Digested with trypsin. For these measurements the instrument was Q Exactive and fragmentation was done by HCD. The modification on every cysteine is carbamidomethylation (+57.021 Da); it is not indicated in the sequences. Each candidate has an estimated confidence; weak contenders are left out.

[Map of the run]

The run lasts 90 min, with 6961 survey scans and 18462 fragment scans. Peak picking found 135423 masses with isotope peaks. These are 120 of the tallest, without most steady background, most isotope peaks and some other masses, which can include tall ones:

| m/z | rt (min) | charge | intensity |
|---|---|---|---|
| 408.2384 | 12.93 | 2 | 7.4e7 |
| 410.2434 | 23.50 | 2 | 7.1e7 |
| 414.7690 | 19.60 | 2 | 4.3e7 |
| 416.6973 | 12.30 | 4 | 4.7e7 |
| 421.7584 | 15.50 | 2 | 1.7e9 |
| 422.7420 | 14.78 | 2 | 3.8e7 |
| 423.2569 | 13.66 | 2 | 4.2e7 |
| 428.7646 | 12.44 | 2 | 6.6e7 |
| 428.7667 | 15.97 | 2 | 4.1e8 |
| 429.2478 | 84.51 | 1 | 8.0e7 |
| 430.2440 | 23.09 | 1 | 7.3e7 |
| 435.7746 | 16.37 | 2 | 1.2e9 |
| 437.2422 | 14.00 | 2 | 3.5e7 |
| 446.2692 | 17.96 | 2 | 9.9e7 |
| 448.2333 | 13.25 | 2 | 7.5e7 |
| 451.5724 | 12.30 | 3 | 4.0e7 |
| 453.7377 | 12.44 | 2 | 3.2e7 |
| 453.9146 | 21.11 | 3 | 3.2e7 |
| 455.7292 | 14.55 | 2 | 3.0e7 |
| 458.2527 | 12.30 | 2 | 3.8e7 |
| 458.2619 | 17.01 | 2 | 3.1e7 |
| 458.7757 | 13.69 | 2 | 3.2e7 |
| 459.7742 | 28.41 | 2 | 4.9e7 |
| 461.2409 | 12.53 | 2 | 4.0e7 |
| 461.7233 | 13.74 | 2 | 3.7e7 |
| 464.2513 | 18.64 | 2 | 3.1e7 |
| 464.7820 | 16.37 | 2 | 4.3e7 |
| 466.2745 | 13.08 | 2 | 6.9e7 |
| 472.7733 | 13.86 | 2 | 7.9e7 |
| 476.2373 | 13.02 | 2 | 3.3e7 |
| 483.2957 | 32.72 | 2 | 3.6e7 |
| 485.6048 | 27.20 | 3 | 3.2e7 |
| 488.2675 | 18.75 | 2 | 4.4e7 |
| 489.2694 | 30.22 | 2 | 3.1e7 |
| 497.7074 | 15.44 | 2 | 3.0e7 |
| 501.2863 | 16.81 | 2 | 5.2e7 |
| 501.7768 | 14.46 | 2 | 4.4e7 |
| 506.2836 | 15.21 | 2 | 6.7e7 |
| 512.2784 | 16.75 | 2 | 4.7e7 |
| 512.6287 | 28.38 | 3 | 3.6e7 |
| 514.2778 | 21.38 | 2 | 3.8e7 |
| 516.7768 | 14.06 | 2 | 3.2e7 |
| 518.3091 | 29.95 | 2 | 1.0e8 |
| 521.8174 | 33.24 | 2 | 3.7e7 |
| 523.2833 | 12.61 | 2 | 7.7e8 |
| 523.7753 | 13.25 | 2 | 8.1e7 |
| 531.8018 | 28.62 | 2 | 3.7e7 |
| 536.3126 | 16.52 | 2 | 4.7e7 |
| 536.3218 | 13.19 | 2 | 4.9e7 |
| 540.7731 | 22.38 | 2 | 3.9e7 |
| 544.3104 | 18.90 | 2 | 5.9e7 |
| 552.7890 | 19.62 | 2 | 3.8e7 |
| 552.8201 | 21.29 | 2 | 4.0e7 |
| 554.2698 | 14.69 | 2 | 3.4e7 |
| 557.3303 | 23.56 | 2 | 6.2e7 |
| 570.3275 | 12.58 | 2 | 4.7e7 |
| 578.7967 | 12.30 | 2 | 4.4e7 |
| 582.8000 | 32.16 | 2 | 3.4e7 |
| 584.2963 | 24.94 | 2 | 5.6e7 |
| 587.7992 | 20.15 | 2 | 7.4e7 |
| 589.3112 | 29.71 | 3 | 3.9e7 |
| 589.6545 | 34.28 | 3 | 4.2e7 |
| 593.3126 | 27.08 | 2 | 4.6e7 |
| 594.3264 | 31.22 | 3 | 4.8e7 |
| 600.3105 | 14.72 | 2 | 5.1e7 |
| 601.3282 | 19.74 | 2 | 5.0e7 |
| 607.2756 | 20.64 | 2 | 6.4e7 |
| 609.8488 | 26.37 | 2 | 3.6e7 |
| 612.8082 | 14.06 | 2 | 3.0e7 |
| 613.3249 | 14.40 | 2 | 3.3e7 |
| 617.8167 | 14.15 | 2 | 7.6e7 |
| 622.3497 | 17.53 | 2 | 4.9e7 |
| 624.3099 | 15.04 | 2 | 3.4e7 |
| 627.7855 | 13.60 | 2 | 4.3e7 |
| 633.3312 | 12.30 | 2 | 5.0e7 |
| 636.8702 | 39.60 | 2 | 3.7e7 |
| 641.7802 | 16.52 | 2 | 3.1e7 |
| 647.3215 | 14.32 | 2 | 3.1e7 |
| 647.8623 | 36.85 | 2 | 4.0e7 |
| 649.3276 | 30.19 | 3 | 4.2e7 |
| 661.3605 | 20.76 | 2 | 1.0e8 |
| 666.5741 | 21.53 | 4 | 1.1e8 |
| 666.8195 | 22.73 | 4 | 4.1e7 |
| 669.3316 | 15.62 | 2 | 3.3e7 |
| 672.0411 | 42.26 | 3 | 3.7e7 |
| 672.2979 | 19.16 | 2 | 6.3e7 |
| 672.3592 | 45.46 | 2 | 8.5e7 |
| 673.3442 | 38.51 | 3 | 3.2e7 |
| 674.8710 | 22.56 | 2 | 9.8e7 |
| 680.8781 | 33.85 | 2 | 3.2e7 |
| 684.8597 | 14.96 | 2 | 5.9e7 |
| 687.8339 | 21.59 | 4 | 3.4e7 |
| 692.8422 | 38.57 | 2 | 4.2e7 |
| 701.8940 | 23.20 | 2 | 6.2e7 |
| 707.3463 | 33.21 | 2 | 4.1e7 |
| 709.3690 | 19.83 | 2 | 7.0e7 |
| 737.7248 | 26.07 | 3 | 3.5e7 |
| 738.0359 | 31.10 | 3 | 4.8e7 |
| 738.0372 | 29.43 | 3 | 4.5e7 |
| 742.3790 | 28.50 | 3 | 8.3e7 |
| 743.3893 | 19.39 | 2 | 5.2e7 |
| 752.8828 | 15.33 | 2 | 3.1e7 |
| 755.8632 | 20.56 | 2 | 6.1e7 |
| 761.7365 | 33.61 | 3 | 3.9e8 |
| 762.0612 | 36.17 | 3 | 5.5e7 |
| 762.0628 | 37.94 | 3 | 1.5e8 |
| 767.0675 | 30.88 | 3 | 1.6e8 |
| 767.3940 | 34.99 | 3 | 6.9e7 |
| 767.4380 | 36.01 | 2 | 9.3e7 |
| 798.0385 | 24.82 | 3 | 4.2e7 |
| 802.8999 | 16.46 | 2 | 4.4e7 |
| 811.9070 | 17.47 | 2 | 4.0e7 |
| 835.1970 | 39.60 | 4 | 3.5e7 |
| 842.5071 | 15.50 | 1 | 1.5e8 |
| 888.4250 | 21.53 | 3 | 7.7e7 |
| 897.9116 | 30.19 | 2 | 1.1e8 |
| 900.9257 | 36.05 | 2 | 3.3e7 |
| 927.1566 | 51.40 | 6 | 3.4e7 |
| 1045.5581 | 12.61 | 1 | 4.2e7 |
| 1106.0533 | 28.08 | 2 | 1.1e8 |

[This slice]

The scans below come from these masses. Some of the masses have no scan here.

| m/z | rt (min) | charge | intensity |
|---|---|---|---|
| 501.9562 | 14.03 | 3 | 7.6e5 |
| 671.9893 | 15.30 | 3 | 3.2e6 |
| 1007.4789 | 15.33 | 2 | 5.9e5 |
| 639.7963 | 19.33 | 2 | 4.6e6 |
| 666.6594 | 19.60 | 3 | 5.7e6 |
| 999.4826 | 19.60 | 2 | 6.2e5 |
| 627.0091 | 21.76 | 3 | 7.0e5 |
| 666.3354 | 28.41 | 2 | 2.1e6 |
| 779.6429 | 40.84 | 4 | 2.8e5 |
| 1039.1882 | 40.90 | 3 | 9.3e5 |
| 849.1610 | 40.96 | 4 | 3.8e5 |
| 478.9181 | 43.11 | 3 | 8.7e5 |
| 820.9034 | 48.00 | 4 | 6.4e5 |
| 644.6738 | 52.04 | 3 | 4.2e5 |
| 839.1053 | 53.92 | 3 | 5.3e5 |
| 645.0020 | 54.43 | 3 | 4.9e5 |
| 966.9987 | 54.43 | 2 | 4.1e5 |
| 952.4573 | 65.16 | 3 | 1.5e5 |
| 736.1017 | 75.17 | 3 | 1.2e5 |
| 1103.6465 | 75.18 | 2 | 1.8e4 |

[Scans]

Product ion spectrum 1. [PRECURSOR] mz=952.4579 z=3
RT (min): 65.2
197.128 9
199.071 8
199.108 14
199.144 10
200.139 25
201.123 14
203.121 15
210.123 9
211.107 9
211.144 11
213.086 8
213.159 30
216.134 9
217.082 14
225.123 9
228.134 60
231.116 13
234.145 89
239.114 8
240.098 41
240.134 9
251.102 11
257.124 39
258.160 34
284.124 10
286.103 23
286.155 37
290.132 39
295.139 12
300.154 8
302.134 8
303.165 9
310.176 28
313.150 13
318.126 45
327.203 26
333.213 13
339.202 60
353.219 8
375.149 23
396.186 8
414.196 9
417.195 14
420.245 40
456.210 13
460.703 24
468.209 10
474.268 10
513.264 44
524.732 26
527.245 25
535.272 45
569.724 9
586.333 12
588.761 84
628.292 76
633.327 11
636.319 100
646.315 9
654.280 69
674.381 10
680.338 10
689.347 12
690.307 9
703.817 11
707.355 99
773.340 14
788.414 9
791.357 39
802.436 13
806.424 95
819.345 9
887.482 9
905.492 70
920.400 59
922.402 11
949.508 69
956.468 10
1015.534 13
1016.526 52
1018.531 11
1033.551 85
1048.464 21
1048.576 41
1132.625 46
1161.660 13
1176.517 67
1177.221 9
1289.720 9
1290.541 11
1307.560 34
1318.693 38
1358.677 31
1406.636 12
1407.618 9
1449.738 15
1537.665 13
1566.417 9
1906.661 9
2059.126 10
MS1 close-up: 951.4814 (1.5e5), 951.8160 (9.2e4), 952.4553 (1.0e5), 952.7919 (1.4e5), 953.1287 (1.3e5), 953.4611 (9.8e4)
Matched peaks: int(TD-H2O) 199.071, b(2) 199.108, int(VV) 199.144, int(QV-CO) 200.139, int(MV-CO) 203.121, y(2)-H2O 216.134, int(TD) 217.082, int(QV) 228.134, int(MV) 231.116, y(2) 234.145, int(QQ) 257.124, int(WV-CO) 258.160, int(DSV-H2O) 284.124, int(WV) 286.155, int(MW-CO) 290.132, int(PSQ-H2O) 295.139, int(DSV) 302.134, int(PSQ) 313.150, int(MW) 318.126, int(VQV) 327.203, y(3) 333.213, int(ATDS) 375.149, b(4)-H2O 396.186, b(4) 414.196, int(VMW) 417.195, y(4) 420.245, b(5) 513.264, int(PSQVD) 527.245, y(5) 535.272, b(6) 628.292, y(6) 636.319, y(7)-H2O 689.347, int(PSQVDY) 690.307, y(7) 707.355, b(7)-H2O 773.340, y(8)-H2O 788.414, b(7) 791.357, y(8) 806.424, y(9)-H2O 887.482, y(9) 905.492, b(8) 920.400, y(10)-H2O 1015.534, y(10)-NH3 1016.526, y(10) 1033.551, b(9) 1048.464, y(11) 1132.625, b(10) 1176.517, b(11)-NH3 1290.541, b(11) 1307.560, y(12) 1318.693, b(12) 1406.636, y(13) 1449.738, b(13) 1537.665
Rank 1: TPSQVDYEQQMVMWVQVVATDSVSK (prob. 85%); else PTSQVDYEQQMVMWVQVVATDSVSK (prob. 10%)
Two adjacent residues could be the other way round.

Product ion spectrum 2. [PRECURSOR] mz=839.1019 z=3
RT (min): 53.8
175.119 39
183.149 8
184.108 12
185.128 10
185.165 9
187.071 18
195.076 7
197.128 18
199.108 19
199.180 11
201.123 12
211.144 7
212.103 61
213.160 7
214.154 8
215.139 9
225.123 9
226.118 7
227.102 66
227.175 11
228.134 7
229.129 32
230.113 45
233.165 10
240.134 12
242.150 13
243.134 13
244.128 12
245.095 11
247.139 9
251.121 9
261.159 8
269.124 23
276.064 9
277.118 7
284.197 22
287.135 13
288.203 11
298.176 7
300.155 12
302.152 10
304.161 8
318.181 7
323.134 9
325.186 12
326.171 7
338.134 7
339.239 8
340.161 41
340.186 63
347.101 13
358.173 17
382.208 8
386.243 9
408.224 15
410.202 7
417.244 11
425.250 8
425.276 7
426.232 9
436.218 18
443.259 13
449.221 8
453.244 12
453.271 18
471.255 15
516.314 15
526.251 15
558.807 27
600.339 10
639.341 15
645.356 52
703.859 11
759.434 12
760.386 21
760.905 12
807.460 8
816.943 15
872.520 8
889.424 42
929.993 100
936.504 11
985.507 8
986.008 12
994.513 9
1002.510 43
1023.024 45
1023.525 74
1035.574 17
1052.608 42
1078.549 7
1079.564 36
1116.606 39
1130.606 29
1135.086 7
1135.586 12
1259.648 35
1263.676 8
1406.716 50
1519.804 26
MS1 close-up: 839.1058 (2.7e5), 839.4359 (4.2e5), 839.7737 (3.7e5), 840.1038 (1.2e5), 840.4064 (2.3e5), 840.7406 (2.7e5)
Matched peaks: y(1) 175.119, int(VI-CO) 185.165, int(GE) 187.071, int(EP-CO) 199.108, int(LL-CO) 199.180, b(3)-H2O 212.103, int(VI) 213.160, int(QL-CO) 214.154, int(EL-CO) 215.139, int(EL-H2O) 225.123, int(EP) 227.102, int(LL) 227.175, b(3) 230.113, int(LF-CO) 233.165, int(QL) 242.150, int(EL) 243.134, int(LF) 261.159, int(FE) 277.118, y(2)-NH3 287.135, int(LGE) 300.155, y(2) 304.161, b(4)-H2O 340.161, int(PEL) 340.186, b(4) 358.173, y(3) 417.244, a(5) 443.259, b(5)-H2O 453.244, int(PELL) 453.271, b(5) 471.255, y(4) 516.314, int(PELLF) 600.339, y(5) 645.356, y(11)^2+ 703.859, y(6) 760.386, y(13)^2+ 816.943, y(7) 889.424, y(15)^2+ 929.993, y(16)-H2O^2+ 985.507, y(16)-NH3^2+ 986.008, y(16)^2+ 994.513, y(8) 1002.510, y(17)^2+ 1023.024, y(17)^2+ iso1 1023.525, y(18)^2+ 1079.564, y(9) 1130.606, y(19)-NH3^2+ 1135.086, y(19)-NH3^2+ iso1 1135.586, y(10) 1259.648, y(11) 1406.716, y(12) 1519.804
Rank 1: AGTQLGEPELLFEKIEDEVIER (prob. 99%)

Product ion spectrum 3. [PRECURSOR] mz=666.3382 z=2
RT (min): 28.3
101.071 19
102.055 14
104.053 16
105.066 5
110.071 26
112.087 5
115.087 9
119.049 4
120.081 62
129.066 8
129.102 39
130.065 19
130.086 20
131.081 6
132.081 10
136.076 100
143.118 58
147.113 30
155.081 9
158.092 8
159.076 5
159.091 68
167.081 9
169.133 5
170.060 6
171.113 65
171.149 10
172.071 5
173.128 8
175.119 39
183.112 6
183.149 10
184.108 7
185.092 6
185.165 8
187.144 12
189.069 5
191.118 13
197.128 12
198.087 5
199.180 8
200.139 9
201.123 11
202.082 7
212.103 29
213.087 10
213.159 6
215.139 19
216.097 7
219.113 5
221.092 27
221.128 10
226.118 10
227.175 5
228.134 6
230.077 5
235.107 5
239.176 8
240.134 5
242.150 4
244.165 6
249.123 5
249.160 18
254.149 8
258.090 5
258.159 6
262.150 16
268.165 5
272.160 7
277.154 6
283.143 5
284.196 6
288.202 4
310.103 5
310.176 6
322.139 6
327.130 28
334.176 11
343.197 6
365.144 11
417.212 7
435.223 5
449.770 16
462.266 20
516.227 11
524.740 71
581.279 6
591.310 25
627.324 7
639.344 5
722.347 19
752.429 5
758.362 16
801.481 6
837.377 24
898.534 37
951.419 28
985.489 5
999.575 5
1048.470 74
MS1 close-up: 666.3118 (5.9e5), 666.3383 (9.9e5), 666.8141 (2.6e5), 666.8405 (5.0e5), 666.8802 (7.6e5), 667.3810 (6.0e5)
Matched peaks: Imm-E 102.055, Imm-M 104.053, Imm-R-NH3 112.087, a(2) 143.118, y(1)-NH3 158.092, b(2) 171.113, y(1) 175.119, y(2) 262.150, b(3) 284.196, int(PND) 327.130, y(4) 462.266, y(9)-NH3^2+ 516.227, y(9)^2+ 524.740, y(10)^2+ 581.279, y(5) 591.310, y(6) 722.347, y(7) 837.377, y(8) 951.419, y(9) 1048.470
Rank 1: GLLPNDMESLSR (prob. 99%)

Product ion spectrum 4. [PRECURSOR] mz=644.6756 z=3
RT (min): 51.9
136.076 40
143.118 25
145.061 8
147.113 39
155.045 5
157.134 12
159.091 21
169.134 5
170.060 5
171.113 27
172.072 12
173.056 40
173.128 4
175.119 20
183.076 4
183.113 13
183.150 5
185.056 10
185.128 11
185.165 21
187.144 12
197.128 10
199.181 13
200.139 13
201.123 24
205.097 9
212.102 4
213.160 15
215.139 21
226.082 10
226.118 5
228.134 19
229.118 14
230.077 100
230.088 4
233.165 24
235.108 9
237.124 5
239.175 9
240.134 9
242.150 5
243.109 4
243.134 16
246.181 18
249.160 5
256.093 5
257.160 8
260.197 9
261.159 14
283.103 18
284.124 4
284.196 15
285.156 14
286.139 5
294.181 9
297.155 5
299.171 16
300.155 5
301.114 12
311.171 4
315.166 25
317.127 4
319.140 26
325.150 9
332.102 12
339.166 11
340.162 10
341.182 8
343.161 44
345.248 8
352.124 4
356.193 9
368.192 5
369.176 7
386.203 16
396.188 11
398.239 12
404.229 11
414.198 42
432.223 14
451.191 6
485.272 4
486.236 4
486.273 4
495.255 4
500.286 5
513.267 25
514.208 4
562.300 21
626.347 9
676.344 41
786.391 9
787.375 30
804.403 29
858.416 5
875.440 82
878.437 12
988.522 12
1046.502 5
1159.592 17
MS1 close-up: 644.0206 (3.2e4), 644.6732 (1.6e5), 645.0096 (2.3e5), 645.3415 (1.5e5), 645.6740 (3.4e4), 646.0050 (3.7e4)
Matched peaks: int(GL-CO) 143.118, a(2) 145.061, y(1) 147.113, b(2)-H2O 155.045, int(LA-CO) 157.134, int(GL) 171.113, int(GN) 172.072, b(2) 173.056, y(3)^2+ 173.128, int(LA) 185.128, int(VL-CO) 185.165, int(NI-CO) 200.139, int(FG) 205.097, int(VL) 213.160, int(NI) 228.134, b(3) 230.077, int(LF-CO) 233.165, int(GLA) 242.150, int(QN) 243.109, y(2) 246.181, int(LF) 261.159, int(LAV) 284.196, int(GNI) 285.156, int(NIA) 299.171, a(4) 315.166, int(GCV) 317.127, int(FGN) 319.140, b(4)-H2O 325.150, int(NGC) 332.102, b(4) 343.161, y(3) 345.248, int(GNIA) 356.193, a(5) 386.203, b(5)-H2O 396.188, b(5) 414.198, int(LFGN) 432.223, a(6) 485.272, b(6)-H2O 495.255, b(6) 513.267, y(5) 562.300, b(7) 626.347, y(6) 676.344, y(7)-NH3 787.375, y(7) 804.403, y(8)-NH3 858.416, y(8) 875.440, y(9) 988.522, y(11) 1159.592
Rank 1: DGGLAVLFGNIAQNGCVVK (prob. 99%)

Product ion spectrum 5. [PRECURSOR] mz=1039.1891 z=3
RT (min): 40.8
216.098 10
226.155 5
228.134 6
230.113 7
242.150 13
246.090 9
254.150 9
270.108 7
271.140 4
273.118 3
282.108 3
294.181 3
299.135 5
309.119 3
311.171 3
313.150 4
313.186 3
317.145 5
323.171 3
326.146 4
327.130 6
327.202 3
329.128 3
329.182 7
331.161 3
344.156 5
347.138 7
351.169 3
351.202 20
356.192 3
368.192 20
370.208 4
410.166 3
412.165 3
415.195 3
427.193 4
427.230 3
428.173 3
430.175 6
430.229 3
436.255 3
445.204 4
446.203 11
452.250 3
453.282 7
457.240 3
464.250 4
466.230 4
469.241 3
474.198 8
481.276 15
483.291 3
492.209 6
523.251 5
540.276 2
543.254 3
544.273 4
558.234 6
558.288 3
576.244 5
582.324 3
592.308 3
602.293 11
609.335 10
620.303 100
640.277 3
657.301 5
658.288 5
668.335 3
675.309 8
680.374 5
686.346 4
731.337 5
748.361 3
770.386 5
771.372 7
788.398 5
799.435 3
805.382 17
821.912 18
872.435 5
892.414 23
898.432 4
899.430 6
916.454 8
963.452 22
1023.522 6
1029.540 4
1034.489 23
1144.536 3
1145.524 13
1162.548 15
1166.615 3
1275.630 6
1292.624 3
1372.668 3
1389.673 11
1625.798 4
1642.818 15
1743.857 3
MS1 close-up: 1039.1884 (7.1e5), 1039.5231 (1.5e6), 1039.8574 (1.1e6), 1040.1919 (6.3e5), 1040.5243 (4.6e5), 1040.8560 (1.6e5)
Matched peaks: int(NT) 216.098, int(QV) 228.134, int(TQ) 230.113, int(LQ) 242.150, b(2) 246.090, int(PGV) 254.150, int(PGD) 270.108, int(GVN) 271.140, int(SGQ) 273.118, y(2) 294.181, int(NTT-H2O) 299.135, int(TQV-H2O) 311.171, int(TTQ-H2O) 313.150, int(ALQ) 313.186, int(NTT) 317.145, int(QSQ-H2O) 326.146, int(PGDG) 327.130, int(VNI) 327.202, b(3)-H2O 329.128, int(TQV) 329.182, int(TTQ) 331.161, int(QSQ) 344.156, b(3) 347.138, y(3) 351.202, int(NIQ) 356.192, int(PGVN) 368.192, int(GALQ) 370.208, int(NIQA) 427.230, b(4)-H2O 430.175, int(TTQV) 430.229, int(NTTQ) 445.204, int(LQSQ) 457.240, y(4) 466.230, int(PGDGF) 474.198, int(PGVNI) 481.276, y(5) 523.251, b(5)-H2O 558.234, b(5) 576.244, y(6)-H2O 602.293, int(PGVNIQ) 609.335, y(6) 620.303, b(6)-H2O 657.301, b(6)-NH3 658.288, b(6) 675.309, y(7)-NH3 731.337, y(7) 748.361, b(7)-H2O 770.386, b(7)-NH3 771.372, b(7) 788.398, y(8) 805.382, y(17)^2+ 821.912, y(18)^2+ 872.435, y(9) 892.414, b(9)-NH3 899.430, b(9) 916.454, y(10) 963.452, b(10) 1029.540, y(11) 1034.489, y(12)-H2O 1144.536, y(12)-NH3 1145.524, y(12) 1162.548, y(13) 1275.630, y(14) 1389.673, y(17)-NH3 1625.798, y(17) 1642.818, y(18) 1743.857
Rank 1: MNTTQVLGALQSQTPGVNIQAASGQPGDGFK (prob. 99%)

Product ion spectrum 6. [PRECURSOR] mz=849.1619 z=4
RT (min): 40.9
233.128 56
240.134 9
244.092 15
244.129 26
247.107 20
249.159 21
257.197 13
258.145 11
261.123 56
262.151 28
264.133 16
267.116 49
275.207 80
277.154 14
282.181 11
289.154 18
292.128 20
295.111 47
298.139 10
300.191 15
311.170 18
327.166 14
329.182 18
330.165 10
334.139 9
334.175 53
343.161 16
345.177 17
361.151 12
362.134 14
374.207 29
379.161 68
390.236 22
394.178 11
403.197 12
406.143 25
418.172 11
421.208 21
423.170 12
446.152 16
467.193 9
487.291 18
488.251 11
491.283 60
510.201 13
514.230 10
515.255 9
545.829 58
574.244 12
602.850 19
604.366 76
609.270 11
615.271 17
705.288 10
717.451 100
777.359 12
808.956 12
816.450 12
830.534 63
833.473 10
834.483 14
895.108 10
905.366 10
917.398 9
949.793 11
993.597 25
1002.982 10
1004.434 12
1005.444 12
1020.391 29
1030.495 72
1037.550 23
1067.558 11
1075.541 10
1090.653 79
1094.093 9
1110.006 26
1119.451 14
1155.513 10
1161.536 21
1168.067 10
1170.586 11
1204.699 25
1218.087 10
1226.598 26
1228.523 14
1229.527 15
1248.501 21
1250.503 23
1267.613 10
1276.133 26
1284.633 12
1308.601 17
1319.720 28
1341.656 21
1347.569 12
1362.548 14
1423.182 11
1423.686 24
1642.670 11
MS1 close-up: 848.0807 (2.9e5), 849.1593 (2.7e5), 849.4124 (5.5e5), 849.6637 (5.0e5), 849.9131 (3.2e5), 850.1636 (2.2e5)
Matched peaks: y(2)-H2O 257.197, y(2) 275.207, int(LSQ-H2O) 311.170, int(TDK-H2O) 327.166, int(LSQ) 329.182, int(ITD) 330.165, b(3) 334.175, int(LDN) 343.161, int(TDK) 345.177, int(SQY-H2O) 361.151, int(PYI) 374.207, int(SQY) 379.161, y(3) 390.236, int(YMV) 394.178, b(4)-H2O 403.197, b(4) 421.208, int(QYM) 423.170, int(TDND) 446.152, int(PYIL) 487.291, int(NPYI) 488.251, y(4) 491.283, int(SQYM) 510.201, y(9)^2+ 545.829, y(10)^2+ 602.850, y(5) 604.366, y(6) 717.451, y(7) 830.534, y(8) 993.597, y(9) 1090.653, y(10) 1204.699, y(21)-NH3^2+ 1218.087, y(21)^2+ 1226.598, y(22)-NH3^2+ 1267.613, y(22)^2+ 1276.133, y(11) 1319.720, y(23)^2+ 1341.656, y(24)^2+ 1423.182, y(24)^2+ iso1 1423.686
Rank 1: GYLSQYMVTDNDKMEADLDNPYILITDKK (prob. 99%)

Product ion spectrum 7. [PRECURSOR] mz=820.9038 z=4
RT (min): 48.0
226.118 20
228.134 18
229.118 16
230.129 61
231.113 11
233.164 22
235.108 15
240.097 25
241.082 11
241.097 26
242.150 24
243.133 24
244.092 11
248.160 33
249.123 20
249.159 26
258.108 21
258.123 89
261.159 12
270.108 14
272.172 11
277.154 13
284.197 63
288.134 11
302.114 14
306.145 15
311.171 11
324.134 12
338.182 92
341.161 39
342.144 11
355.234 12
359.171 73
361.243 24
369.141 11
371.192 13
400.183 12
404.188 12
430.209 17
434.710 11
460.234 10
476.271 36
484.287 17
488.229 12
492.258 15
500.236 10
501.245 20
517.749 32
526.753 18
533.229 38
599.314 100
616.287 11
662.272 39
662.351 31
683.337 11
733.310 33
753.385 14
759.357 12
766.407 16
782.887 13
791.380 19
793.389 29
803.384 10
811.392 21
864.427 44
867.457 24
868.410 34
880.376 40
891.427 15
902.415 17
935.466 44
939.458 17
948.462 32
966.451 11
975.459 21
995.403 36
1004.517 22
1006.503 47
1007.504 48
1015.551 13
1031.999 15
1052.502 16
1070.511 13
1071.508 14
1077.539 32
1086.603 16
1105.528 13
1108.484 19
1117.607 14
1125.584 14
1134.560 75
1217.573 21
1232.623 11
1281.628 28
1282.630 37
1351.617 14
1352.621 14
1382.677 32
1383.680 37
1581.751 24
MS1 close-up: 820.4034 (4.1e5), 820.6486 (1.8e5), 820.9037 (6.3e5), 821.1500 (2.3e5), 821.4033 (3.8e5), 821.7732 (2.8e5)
Matched peaks: no assignments
Rank 1: none found

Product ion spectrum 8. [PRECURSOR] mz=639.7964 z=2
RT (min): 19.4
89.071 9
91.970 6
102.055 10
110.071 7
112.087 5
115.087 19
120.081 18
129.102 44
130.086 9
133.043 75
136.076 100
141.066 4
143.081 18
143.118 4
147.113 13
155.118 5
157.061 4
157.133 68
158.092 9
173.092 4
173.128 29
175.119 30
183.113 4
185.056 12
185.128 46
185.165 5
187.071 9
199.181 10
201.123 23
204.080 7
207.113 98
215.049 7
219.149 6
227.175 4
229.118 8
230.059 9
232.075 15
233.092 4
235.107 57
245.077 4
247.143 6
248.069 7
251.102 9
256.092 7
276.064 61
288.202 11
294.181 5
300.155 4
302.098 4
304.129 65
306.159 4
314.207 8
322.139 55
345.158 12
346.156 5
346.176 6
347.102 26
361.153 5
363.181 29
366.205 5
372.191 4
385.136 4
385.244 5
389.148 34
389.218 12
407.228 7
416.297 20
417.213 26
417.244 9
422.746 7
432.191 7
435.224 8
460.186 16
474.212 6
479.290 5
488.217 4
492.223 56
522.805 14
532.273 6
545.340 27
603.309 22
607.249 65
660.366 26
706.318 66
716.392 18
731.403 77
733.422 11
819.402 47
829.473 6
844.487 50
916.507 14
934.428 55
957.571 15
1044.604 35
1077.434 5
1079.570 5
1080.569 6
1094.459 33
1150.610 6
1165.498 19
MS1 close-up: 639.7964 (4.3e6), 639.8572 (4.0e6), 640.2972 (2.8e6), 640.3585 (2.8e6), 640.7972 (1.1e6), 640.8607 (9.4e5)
Matched peaks: Imm-E 102.055, Imm-R-NH3 112.087, Imm-C(cam) 133.043, a(2) 157.133, y(1)-NH3 158.092, y(1) 175.119, b(2) 185.128, int(DEG) 302.098, y(5)^2+ 304.129, y(2) 306.159, b(3) 345.158, y(3)-NH3 346.156, int(ACD) 347.102, y(3) 363.181, int(CDL) 389.148, a(4) 432.191, b(4) 460.186, y(4)-H2O 474.212, int(CDLV) 488.217, y(4) 492.223, y(5) 607.249, y(6) 706.318, y(7) 819.402, y(8) 934.428, y(9)-NH3 1077.434, y(9) 1094.459, y(10) 1165.498
Rank 1: IACDLVDEGMR (prob. 99%)

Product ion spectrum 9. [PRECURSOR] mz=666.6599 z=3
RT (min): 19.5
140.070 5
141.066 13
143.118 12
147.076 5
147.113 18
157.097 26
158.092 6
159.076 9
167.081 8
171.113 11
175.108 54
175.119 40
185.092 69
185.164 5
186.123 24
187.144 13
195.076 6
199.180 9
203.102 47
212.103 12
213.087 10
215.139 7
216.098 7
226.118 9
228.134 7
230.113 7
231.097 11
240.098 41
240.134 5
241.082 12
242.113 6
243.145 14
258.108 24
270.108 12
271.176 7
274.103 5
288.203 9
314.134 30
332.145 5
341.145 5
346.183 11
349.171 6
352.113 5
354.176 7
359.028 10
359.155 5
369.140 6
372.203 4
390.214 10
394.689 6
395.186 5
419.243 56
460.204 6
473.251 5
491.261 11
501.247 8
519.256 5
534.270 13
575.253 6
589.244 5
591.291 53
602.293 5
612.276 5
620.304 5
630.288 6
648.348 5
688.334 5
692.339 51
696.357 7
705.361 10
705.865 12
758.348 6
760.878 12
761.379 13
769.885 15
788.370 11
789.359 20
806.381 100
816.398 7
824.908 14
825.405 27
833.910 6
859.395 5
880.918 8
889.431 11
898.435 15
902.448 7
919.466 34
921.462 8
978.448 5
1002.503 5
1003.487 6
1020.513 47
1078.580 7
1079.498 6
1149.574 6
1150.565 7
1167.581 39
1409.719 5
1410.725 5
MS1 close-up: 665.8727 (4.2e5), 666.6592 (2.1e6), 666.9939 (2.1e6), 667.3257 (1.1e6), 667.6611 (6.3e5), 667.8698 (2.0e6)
Matched peaks: int(TG-H2O) 141.066, y(1)-NH3 158.092, int(TG) 159.076, a(2) 175.108, y(1) 175.119, b(2)-H2O 185.092, int(GK) 186.123, int(TI-CO) 187.144, b(2) 203.102, int(TE-H2O) 213.087, int(TI) 215.139, int(NT) 216.098, int(IN) 228.134, int(EQ-CO) 230.113, int(TE) 231.097, int(EQ-H2O) 240.098, int(GGK) 243.145, int(EQ) 258.108, y(2)-NH3 271.176, int(TGD) 274.103, y(2) 288.203, b(3)-H2O 314.134, b(3) 332.145, int(TEQ-H2O) 341.145, int(TEQ) 359.155, int(GGKF) 390.214, y(7)-H2O^2+ 394.689, y(7)-NH3^2+ 395.186, y(3) 419.243, b(4) 460.204, y(4) 534.270, b(5) 589.244, y(5) 591.291, y(11)^2+ 648.348, y(6) 692.339, y(13)-H2O^2+ 696.357, y(13)^2+ 705.361, y(13)^2+ iso1 705.865, y(14)-H2O^2+ 760.878, y(14)-H2O^2+ iso1 761.379, y(14)^2+ 769.885, y(7)-H2O 788.370, y(7)-NH3 789.359, y(7) 806.381, y(15)-H2O^2+ 824.908, y(15)-NH3^2+ 825.405, y(15)^2+ 833.910, y(16)-H2O^2+ 889.431, y(16)^2+ 898.435, y(8) 919.466, b(9) 978.448, y(9)-H2O 1002.503, y(9)-NH3 1003.487, y(9) 1020.513, b(10) 1079.498, y(10)-H2O 1149.574, y(10)-NH3 1150.565, y(10) 1167.581, y(13) 1409.719, y(13) iso1 1410.725
Rank 1: TTEQEGGKFTINTGDMIR (prob. 99%)

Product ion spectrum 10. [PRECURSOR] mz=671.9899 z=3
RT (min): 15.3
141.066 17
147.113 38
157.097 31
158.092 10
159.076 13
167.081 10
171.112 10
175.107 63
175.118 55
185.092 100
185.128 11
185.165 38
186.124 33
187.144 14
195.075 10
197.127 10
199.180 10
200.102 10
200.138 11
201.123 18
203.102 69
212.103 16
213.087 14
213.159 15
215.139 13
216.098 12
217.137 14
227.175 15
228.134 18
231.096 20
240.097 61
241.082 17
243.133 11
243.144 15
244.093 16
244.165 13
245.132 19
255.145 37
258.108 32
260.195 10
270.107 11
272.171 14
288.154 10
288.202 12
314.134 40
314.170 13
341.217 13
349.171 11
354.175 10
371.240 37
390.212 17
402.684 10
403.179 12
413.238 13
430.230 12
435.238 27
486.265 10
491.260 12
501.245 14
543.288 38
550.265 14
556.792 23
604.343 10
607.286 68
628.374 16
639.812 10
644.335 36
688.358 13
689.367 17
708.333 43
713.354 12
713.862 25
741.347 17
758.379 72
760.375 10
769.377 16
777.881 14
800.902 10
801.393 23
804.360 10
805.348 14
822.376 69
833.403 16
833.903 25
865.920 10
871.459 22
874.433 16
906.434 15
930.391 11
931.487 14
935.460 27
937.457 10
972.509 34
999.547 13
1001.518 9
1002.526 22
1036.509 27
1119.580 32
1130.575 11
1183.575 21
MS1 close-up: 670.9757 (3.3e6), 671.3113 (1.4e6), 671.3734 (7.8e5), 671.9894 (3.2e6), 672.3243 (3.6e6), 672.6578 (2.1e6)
Compared with scan 9, this peptide measures about 15.99 Da heavier. Recurring here: that scan's b(2), y(1) and y(2). Moved by the same mass: scan 9's y(3) to 435.238, y(4) to 550.265, y(5) to 607.286, y(6) to 708.333, y(7) to 822.376.
Matched peaks: y(1)-NH3 158.092, a(2) 175.107, y(1) 175.118, b(2)-H2O 185.092, b(2) 203.102, int(GGK) 243.144, int(EGG) 244.093, y(2) 288.202, b(3)-H2O 314.134, y(3)-CH4SO 371.240, int(GGKF) 390.212, y(7)-H2O^2+ 402.684, y(7)-NH3^2+ 403.179, int(TINT) 430.230, y(3) 435.238, y(4)-CH4SO 486.265, y(5)-CH4SO 543.288, y(4) 550.265, y(5) 607.286, y(6)-CH4SO 644.335, y(6) 708.333, y(13)^2+ 713.354, y(7)-CH4SO 758.379, y(14)^2+ 777.881, y(7)-H2O 804.360, y(7)-NH3 805.348, y(7) 822.376, y(15)-NH3^2+ 833.403, y(15)-NH3^2+ iso1 833.903, y(8)-CH4SO 871.459, y(16)-CH4SO^2+ 874.433, y(16)^2+ 906.434, y(8) 935.460, y(9)-CH4SO 972.509, y(9) 1036.509, y(10)-CH4SO 1119.580, y(10) 1183.575
Rank 1: TTEQEGGKFTINTGDM[Oxidation]IR (prob. 99%)

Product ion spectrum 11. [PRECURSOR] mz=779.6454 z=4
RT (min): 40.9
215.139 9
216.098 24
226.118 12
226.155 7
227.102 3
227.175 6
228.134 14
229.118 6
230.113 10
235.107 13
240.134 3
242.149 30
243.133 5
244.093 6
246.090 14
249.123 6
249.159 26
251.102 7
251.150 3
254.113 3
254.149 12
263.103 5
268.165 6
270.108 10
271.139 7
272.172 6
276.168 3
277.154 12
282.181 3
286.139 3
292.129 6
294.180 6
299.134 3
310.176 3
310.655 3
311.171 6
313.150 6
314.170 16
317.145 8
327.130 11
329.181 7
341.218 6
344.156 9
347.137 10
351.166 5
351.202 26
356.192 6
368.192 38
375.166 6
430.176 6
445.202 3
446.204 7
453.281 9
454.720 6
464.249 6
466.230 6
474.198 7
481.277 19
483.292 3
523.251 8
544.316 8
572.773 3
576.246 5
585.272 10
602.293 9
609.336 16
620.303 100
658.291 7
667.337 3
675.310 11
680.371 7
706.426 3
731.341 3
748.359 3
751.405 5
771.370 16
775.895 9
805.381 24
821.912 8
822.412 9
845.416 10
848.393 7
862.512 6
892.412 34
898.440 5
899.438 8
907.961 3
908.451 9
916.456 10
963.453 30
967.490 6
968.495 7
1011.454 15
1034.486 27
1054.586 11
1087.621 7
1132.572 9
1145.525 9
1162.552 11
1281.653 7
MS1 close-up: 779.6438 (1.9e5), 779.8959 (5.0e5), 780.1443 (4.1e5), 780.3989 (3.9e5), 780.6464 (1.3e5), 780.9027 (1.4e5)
The same neutral mass as scan 5, at another charge and at about the same time. Recurring here: scan 5's y(6), y(7), y(8), y(9), y(10), y(11), y(12) and y(17)^2+.
Matched peaks: int(NT) 216.098, int(QP) 226.118, int(QV) 228.134, int(TQ) 230.113, int(LQ) 242.149, b(2) 246.090, int(PGV) 254.149, int(PGD) 270.108, int(GVN) 271.139, y(2)-H2O 276.168, y(2)-NH3 277.154, y(2) 294.180, int(NTT-H2O) 299.134, y(6)^2+ 310.655, int(TQV-H2O) 311.171, int(NTT) 317.145, int(PGDG) 327.130, int(TQV) 329.181, int(QVL) 341.218, int(QSQ) 344.156, b(3) 347.137, y(3) 351.202, int(NIQ) 356.192, int(PGVN) 368.192, b(4)-H2O 430.176, int(NTTQ) 445.202, y(4) 466.230, int(PGDGF) 474.198, int(PGVNI) 481.277, y(5) 523.251, y(12)-H2O^2+ 572.773, b(5) 576.246, y(6)-H2O 602.293, int(PGVNIQ) 609.336, y(6) 620.303, b(6)-NH3 658.291, b(6) 675.310, y(7)-NH3 731.341, y(7) 748.359, b(7)-NH3 771.370, y(8) 805.381, y(17)^2+ 821.912, y(17)^2+ iso1 822.412, b(8) 845.416, y(9) 892.412, b(9)-H2O 898.440, b(9)-NH3 899.438, b(9) 916.456, y(10) 963.453, y(11) 1034.486, y(12)-NH3 1145.525, y(12) 1162.552
Rank 1: MNTTQVLGALQSQTPGVNIQAASGQPGDGFK (prob. 99%)

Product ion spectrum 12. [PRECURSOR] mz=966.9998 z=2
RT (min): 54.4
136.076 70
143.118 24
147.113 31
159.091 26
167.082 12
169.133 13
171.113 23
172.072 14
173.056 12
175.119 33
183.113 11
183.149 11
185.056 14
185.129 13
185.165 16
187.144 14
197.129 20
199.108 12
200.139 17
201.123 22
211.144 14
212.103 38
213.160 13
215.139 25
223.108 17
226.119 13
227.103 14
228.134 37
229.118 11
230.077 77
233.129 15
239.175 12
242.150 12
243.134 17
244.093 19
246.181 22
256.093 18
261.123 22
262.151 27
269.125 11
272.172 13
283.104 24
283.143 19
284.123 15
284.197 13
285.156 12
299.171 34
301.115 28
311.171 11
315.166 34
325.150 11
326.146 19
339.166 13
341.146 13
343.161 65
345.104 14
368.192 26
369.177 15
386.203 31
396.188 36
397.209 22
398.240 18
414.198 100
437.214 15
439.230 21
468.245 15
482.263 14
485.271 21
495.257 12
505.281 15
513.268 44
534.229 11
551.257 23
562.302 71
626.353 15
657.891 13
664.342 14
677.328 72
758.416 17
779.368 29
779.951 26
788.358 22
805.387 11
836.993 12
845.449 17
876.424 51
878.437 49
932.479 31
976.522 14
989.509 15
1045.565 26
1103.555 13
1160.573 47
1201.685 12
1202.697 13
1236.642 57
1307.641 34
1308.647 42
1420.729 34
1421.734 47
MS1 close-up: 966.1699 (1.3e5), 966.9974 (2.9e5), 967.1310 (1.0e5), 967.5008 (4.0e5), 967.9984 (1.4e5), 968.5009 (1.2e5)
Relative to scan 4, this peptide measures about 0.98 Da heavier. The peaks in common include scan 4's b(3), b(4), b(5), b(6), b(7), y(1), y(2) and y(5). Moved by the same mass: scan 4's y(6) to 677.328, y(7) to 805.387, y(8) to 876.424, y(9) to 989.509, y(11) to 1160.573.
Matched peaks: y(1) 147.113, b(2) 173.056, int(GGL) 228.134, b(3) 230.077, int(GLA) 242.150, y(2) 246.181, int(LAV) 284.197, int(GNI) 285.156, int(NIA) 299.171, int(QN[Deamidated]G) 301.115, a(4) 315.166, b(4)-H2O 325.150, b(4) 343.161, a(5) 386.203, b(5)-H2O 396.188, b(5) 414.198, a(6) 485.271, y(9)^2+ 495.257, y(4) 505.281, b(6) 513.268, y(5) 562.302, b(7) 626.353, y(6) 677.328, y(7)-NH3 788.358, y(7) 805.387, y(8) 876.424, y(9) 989.509, y(10) 1103.555, y(11) 1160.573, y(12) 1307.641, y(12) iso1 1308.647, y(13) 1420.729, y(13) iso1 1421.734
Rank 1: DGGLAVLFGNIAQN[Deamidated]GCVVK (prob. 99%)

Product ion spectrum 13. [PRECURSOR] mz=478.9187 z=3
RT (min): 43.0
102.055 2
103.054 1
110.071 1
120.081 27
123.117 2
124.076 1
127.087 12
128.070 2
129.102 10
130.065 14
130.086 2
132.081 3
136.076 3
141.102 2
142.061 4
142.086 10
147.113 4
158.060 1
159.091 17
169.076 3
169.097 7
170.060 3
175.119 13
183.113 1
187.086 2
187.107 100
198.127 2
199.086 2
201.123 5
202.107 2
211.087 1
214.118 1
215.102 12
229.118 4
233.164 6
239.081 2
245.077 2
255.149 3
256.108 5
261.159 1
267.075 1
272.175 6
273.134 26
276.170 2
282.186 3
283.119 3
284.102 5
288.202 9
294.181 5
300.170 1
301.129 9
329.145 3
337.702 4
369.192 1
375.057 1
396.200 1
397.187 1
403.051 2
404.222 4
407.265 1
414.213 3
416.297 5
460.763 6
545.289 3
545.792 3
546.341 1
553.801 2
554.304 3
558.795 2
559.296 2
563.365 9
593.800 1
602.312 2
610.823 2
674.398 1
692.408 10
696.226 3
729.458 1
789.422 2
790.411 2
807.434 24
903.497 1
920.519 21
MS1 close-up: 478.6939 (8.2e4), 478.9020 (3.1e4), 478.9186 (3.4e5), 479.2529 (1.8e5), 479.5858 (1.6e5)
Matched peaks: Imm-E 102.055, Imm-F 120.081, y(1) 175.119, y(4)^2+ 282.186, y(5)-H2O^2+ 337.702, y(6)^2+ 404.222, y(3) 416.297, y(4)-NH3 546.341, y(4) 563.365, y(5)-H2O 674.398, y(5) 692.408, y(6)-H2O 789.422, y(6)-NH3 790.411, y(6) 807.434
Rank 1: [Gln->pyro-Glu]-QKQIM[Oxidation]DEFIKR (prob. 50%)

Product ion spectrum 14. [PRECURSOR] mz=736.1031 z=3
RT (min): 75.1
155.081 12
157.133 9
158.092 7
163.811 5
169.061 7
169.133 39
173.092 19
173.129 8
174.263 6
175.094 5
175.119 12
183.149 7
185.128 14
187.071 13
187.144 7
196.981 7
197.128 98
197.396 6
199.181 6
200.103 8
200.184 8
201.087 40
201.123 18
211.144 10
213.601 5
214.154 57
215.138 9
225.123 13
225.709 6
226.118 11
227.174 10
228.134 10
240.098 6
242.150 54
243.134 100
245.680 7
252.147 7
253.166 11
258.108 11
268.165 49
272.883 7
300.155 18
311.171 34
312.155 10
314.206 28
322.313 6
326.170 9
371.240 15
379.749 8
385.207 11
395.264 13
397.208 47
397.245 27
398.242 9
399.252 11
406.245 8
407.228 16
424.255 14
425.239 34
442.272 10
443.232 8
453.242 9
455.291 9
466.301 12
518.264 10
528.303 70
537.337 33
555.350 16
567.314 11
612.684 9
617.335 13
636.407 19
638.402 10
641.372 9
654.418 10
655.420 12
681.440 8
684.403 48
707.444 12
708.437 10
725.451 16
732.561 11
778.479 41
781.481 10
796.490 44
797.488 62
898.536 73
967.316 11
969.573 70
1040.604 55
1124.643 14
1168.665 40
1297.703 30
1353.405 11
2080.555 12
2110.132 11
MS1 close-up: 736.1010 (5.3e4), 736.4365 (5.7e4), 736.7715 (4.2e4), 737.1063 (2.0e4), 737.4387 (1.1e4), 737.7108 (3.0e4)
Matched peaks: int(AT-H2O) 155.081, int(AL-CO) 157.133, int(EG-H2O) 169.061, int(PV-CO) 169.133, int(AT) 173.092, int(LS-CO) 173.129, int(AL) 185.128, int(EG) 187.071, int(TL-CO) 187.144, int(PV) 197.128, int(IL-CO) 199.181, int(GAA) 200.103, int(AE) 201.087, int(LS) 201.123, a(2) 214.154, int(TL) 215.138, b(2)-NH3 225.123, int(IL) 227.174, int(EGA-H2O) 240.098, b(2) 242.150, y(2)-H2O 243.134, int(EGA) 258.108, int(PVA) 268.165, int(LEG) 300.155, b(3)-H2O 311.171, b(3)-NH3 312.155, int(LSI) 314.206, int(TLR) 371.240, int(AALE) 385.207, int(PVAE) 397.208, y(7)^2+ 399.252, b(4)-H2O 424.255, b(4)-NH3 425.239, y(5) 528.303, b(5)-H2O 537.337, b(5) 555.350, b(6)-H2O 636.407, b(6) 654.418, y(6) 684.403, b(7)-H2O 707.444, b(7) 725.451, b(8)-H2O 778.479, b(8) 796.490, y(7) 797.488, y(8) 898.536, y(9) 969.573, y(10) 1040.604, y(12) 1168.665, y(13) 1297.703
Rank 1: QLSILVAALEGAAATLRPVAEL (prob. 99%)

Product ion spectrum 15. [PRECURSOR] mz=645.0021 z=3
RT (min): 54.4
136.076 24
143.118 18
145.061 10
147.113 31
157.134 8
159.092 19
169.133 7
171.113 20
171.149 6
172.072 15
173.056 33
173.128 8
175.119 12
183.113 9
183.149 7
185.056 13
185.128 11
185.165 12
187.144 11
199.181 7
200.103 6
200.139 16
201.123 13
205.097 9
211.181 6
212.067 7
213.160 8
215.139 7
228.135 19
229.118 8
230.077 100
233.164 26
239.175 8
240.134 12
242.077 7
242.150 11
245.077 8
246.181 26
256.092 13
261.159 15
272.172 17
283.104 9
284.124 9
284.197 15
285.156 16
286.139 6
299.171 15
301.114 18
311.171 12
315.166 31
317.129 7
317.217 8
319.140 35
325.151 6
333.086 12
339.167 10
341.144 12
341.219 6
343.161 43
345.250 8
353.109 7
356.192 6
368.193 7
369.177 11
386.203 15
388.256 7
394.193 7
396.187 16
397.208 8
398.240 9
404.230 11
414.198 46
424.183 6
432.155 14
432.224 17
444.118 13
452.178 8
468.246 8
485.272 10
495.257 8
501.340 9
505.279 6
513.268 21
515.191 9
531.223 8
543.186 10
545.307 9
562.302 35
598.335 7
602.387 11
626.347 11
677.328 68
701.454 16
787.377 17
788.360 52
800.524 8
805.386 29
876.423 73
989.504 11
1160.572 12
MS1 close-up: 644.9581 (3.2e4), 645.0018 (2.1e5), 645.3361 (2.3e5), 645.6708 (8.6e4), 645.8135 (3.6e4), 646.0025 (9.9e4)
The same neutral mass as scan 12, at another charge and at about the same time. Recurring here: that scan's y(4), y(5), y(6), y(7), y(8), y(9), y(9)^2+ and y(11).
Matched peaks: int(GL-CO) 143.118, a(2) 145.061, y(1) 147.113, int(LA-CO) 157.134, int(GL) 171.113, int(GN) 172.072, b(2) 173.056, y(3)^2+ 173.128, int(LA) 185.128, int(VL-CO) 185.165, int(AQ) 200.103, int(NI-CO) 200.139, int(FG) 205.097, b(3)-H2O 212.067, int(VL) 213.160, int(NI) 228.135, b(3) 230.077, int(LF-CO) 233.164, int(GLA) 242.150, y(2) 246.181, int(LF) 261.159, int(LAV) 284.197, int(GNI) 285.156, int(NIA) 299.171, int(QN[Deamidated]G) 301.114, a(4) 315.166, int(GCV) 317.129, int(FGN) 319.140, b(4)-H2O 325.151, int(N[Deamidated]GC) 333.086, y(6)^2+ 339.167, int(GLAV) 341.219, b(4) 343.161, y(3) 345.250, int(GNIA) 356.192, a(5) 386.203, b(5)-H2O 396.187, b(5) 414.198, int(N[Deamidated]GCV) 432.155, int(LFGN) 432.224, a(6) 485.272, y(9)^2+ 495.257, y(4) 505.279, b(6) 513.268, y(5) 562.302, b(7) 626.347, y(6) 677.328, y(7)-NH3 788.360, y(7) 805.386, y(8) 876.423, y(9) 989.504, y(11) 1160.572
Rank 1: DGGLAVLFGNIAQN[Deamidated]GCVVK (prob. 99%)

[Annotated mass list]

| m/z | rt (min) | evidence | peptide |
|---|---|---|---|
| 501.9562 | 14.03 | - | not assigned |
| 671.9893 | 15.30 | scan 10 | TTEQEGGKFTINTGDM[Oxidation]IR |
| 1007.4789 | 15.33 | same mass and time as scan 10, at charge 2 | TTEQEGGKFTINTGDM[Oxidation]IR |
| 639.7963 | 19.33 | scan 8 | IACDLVDEGMR |
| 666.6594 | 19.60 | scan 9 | TTEQEGGKFTINTGDMIR |
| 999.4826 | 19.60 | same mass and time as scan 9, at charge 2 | TTEQEGGKFTINTGDMIR |
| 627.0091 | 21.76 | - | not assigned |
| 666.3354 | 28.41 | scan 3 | GLLPNDMESLSR |
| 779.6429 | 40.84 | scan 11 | MNTTQVLGALQSQTPGVNIQAASGQPGDGFK |
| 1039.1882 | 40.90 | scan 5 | MNTTQVLGALQSQTPGVNIQAASGQPGDGFK |
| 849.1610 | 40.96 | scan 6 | GYLSQYMVTDNDKMEADLDNPYILITDKK |
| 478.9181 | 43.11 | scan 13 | [Gln->pyro-Glu]-QKQIM[Oxidation]DEFIKR (uncertain) |
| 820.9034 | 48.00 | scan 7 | not assigned |
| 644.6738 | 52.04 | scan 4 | DGGLAVLFGNIAQNGCVVK |
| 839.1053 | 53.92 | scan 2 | AGTQLGEPELLFEKIEDEVIER |
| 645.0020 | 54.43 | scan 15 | DGGLAVLFGNIAQN[Deamidated]GCVVK |
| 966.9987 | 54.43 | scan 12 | DGGLAVLFGNIAQN[Deamidated]GCVVK |
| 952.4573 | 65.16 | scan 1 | TPSQVDYEQQMVMWVQVVATDSVSK |
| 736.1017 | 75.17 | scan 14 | QLSILVAALEGAAATLRPVAEL |
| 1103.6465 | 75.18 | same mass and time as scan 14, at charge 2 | QLSILVAALEGAAATLRPVAEL |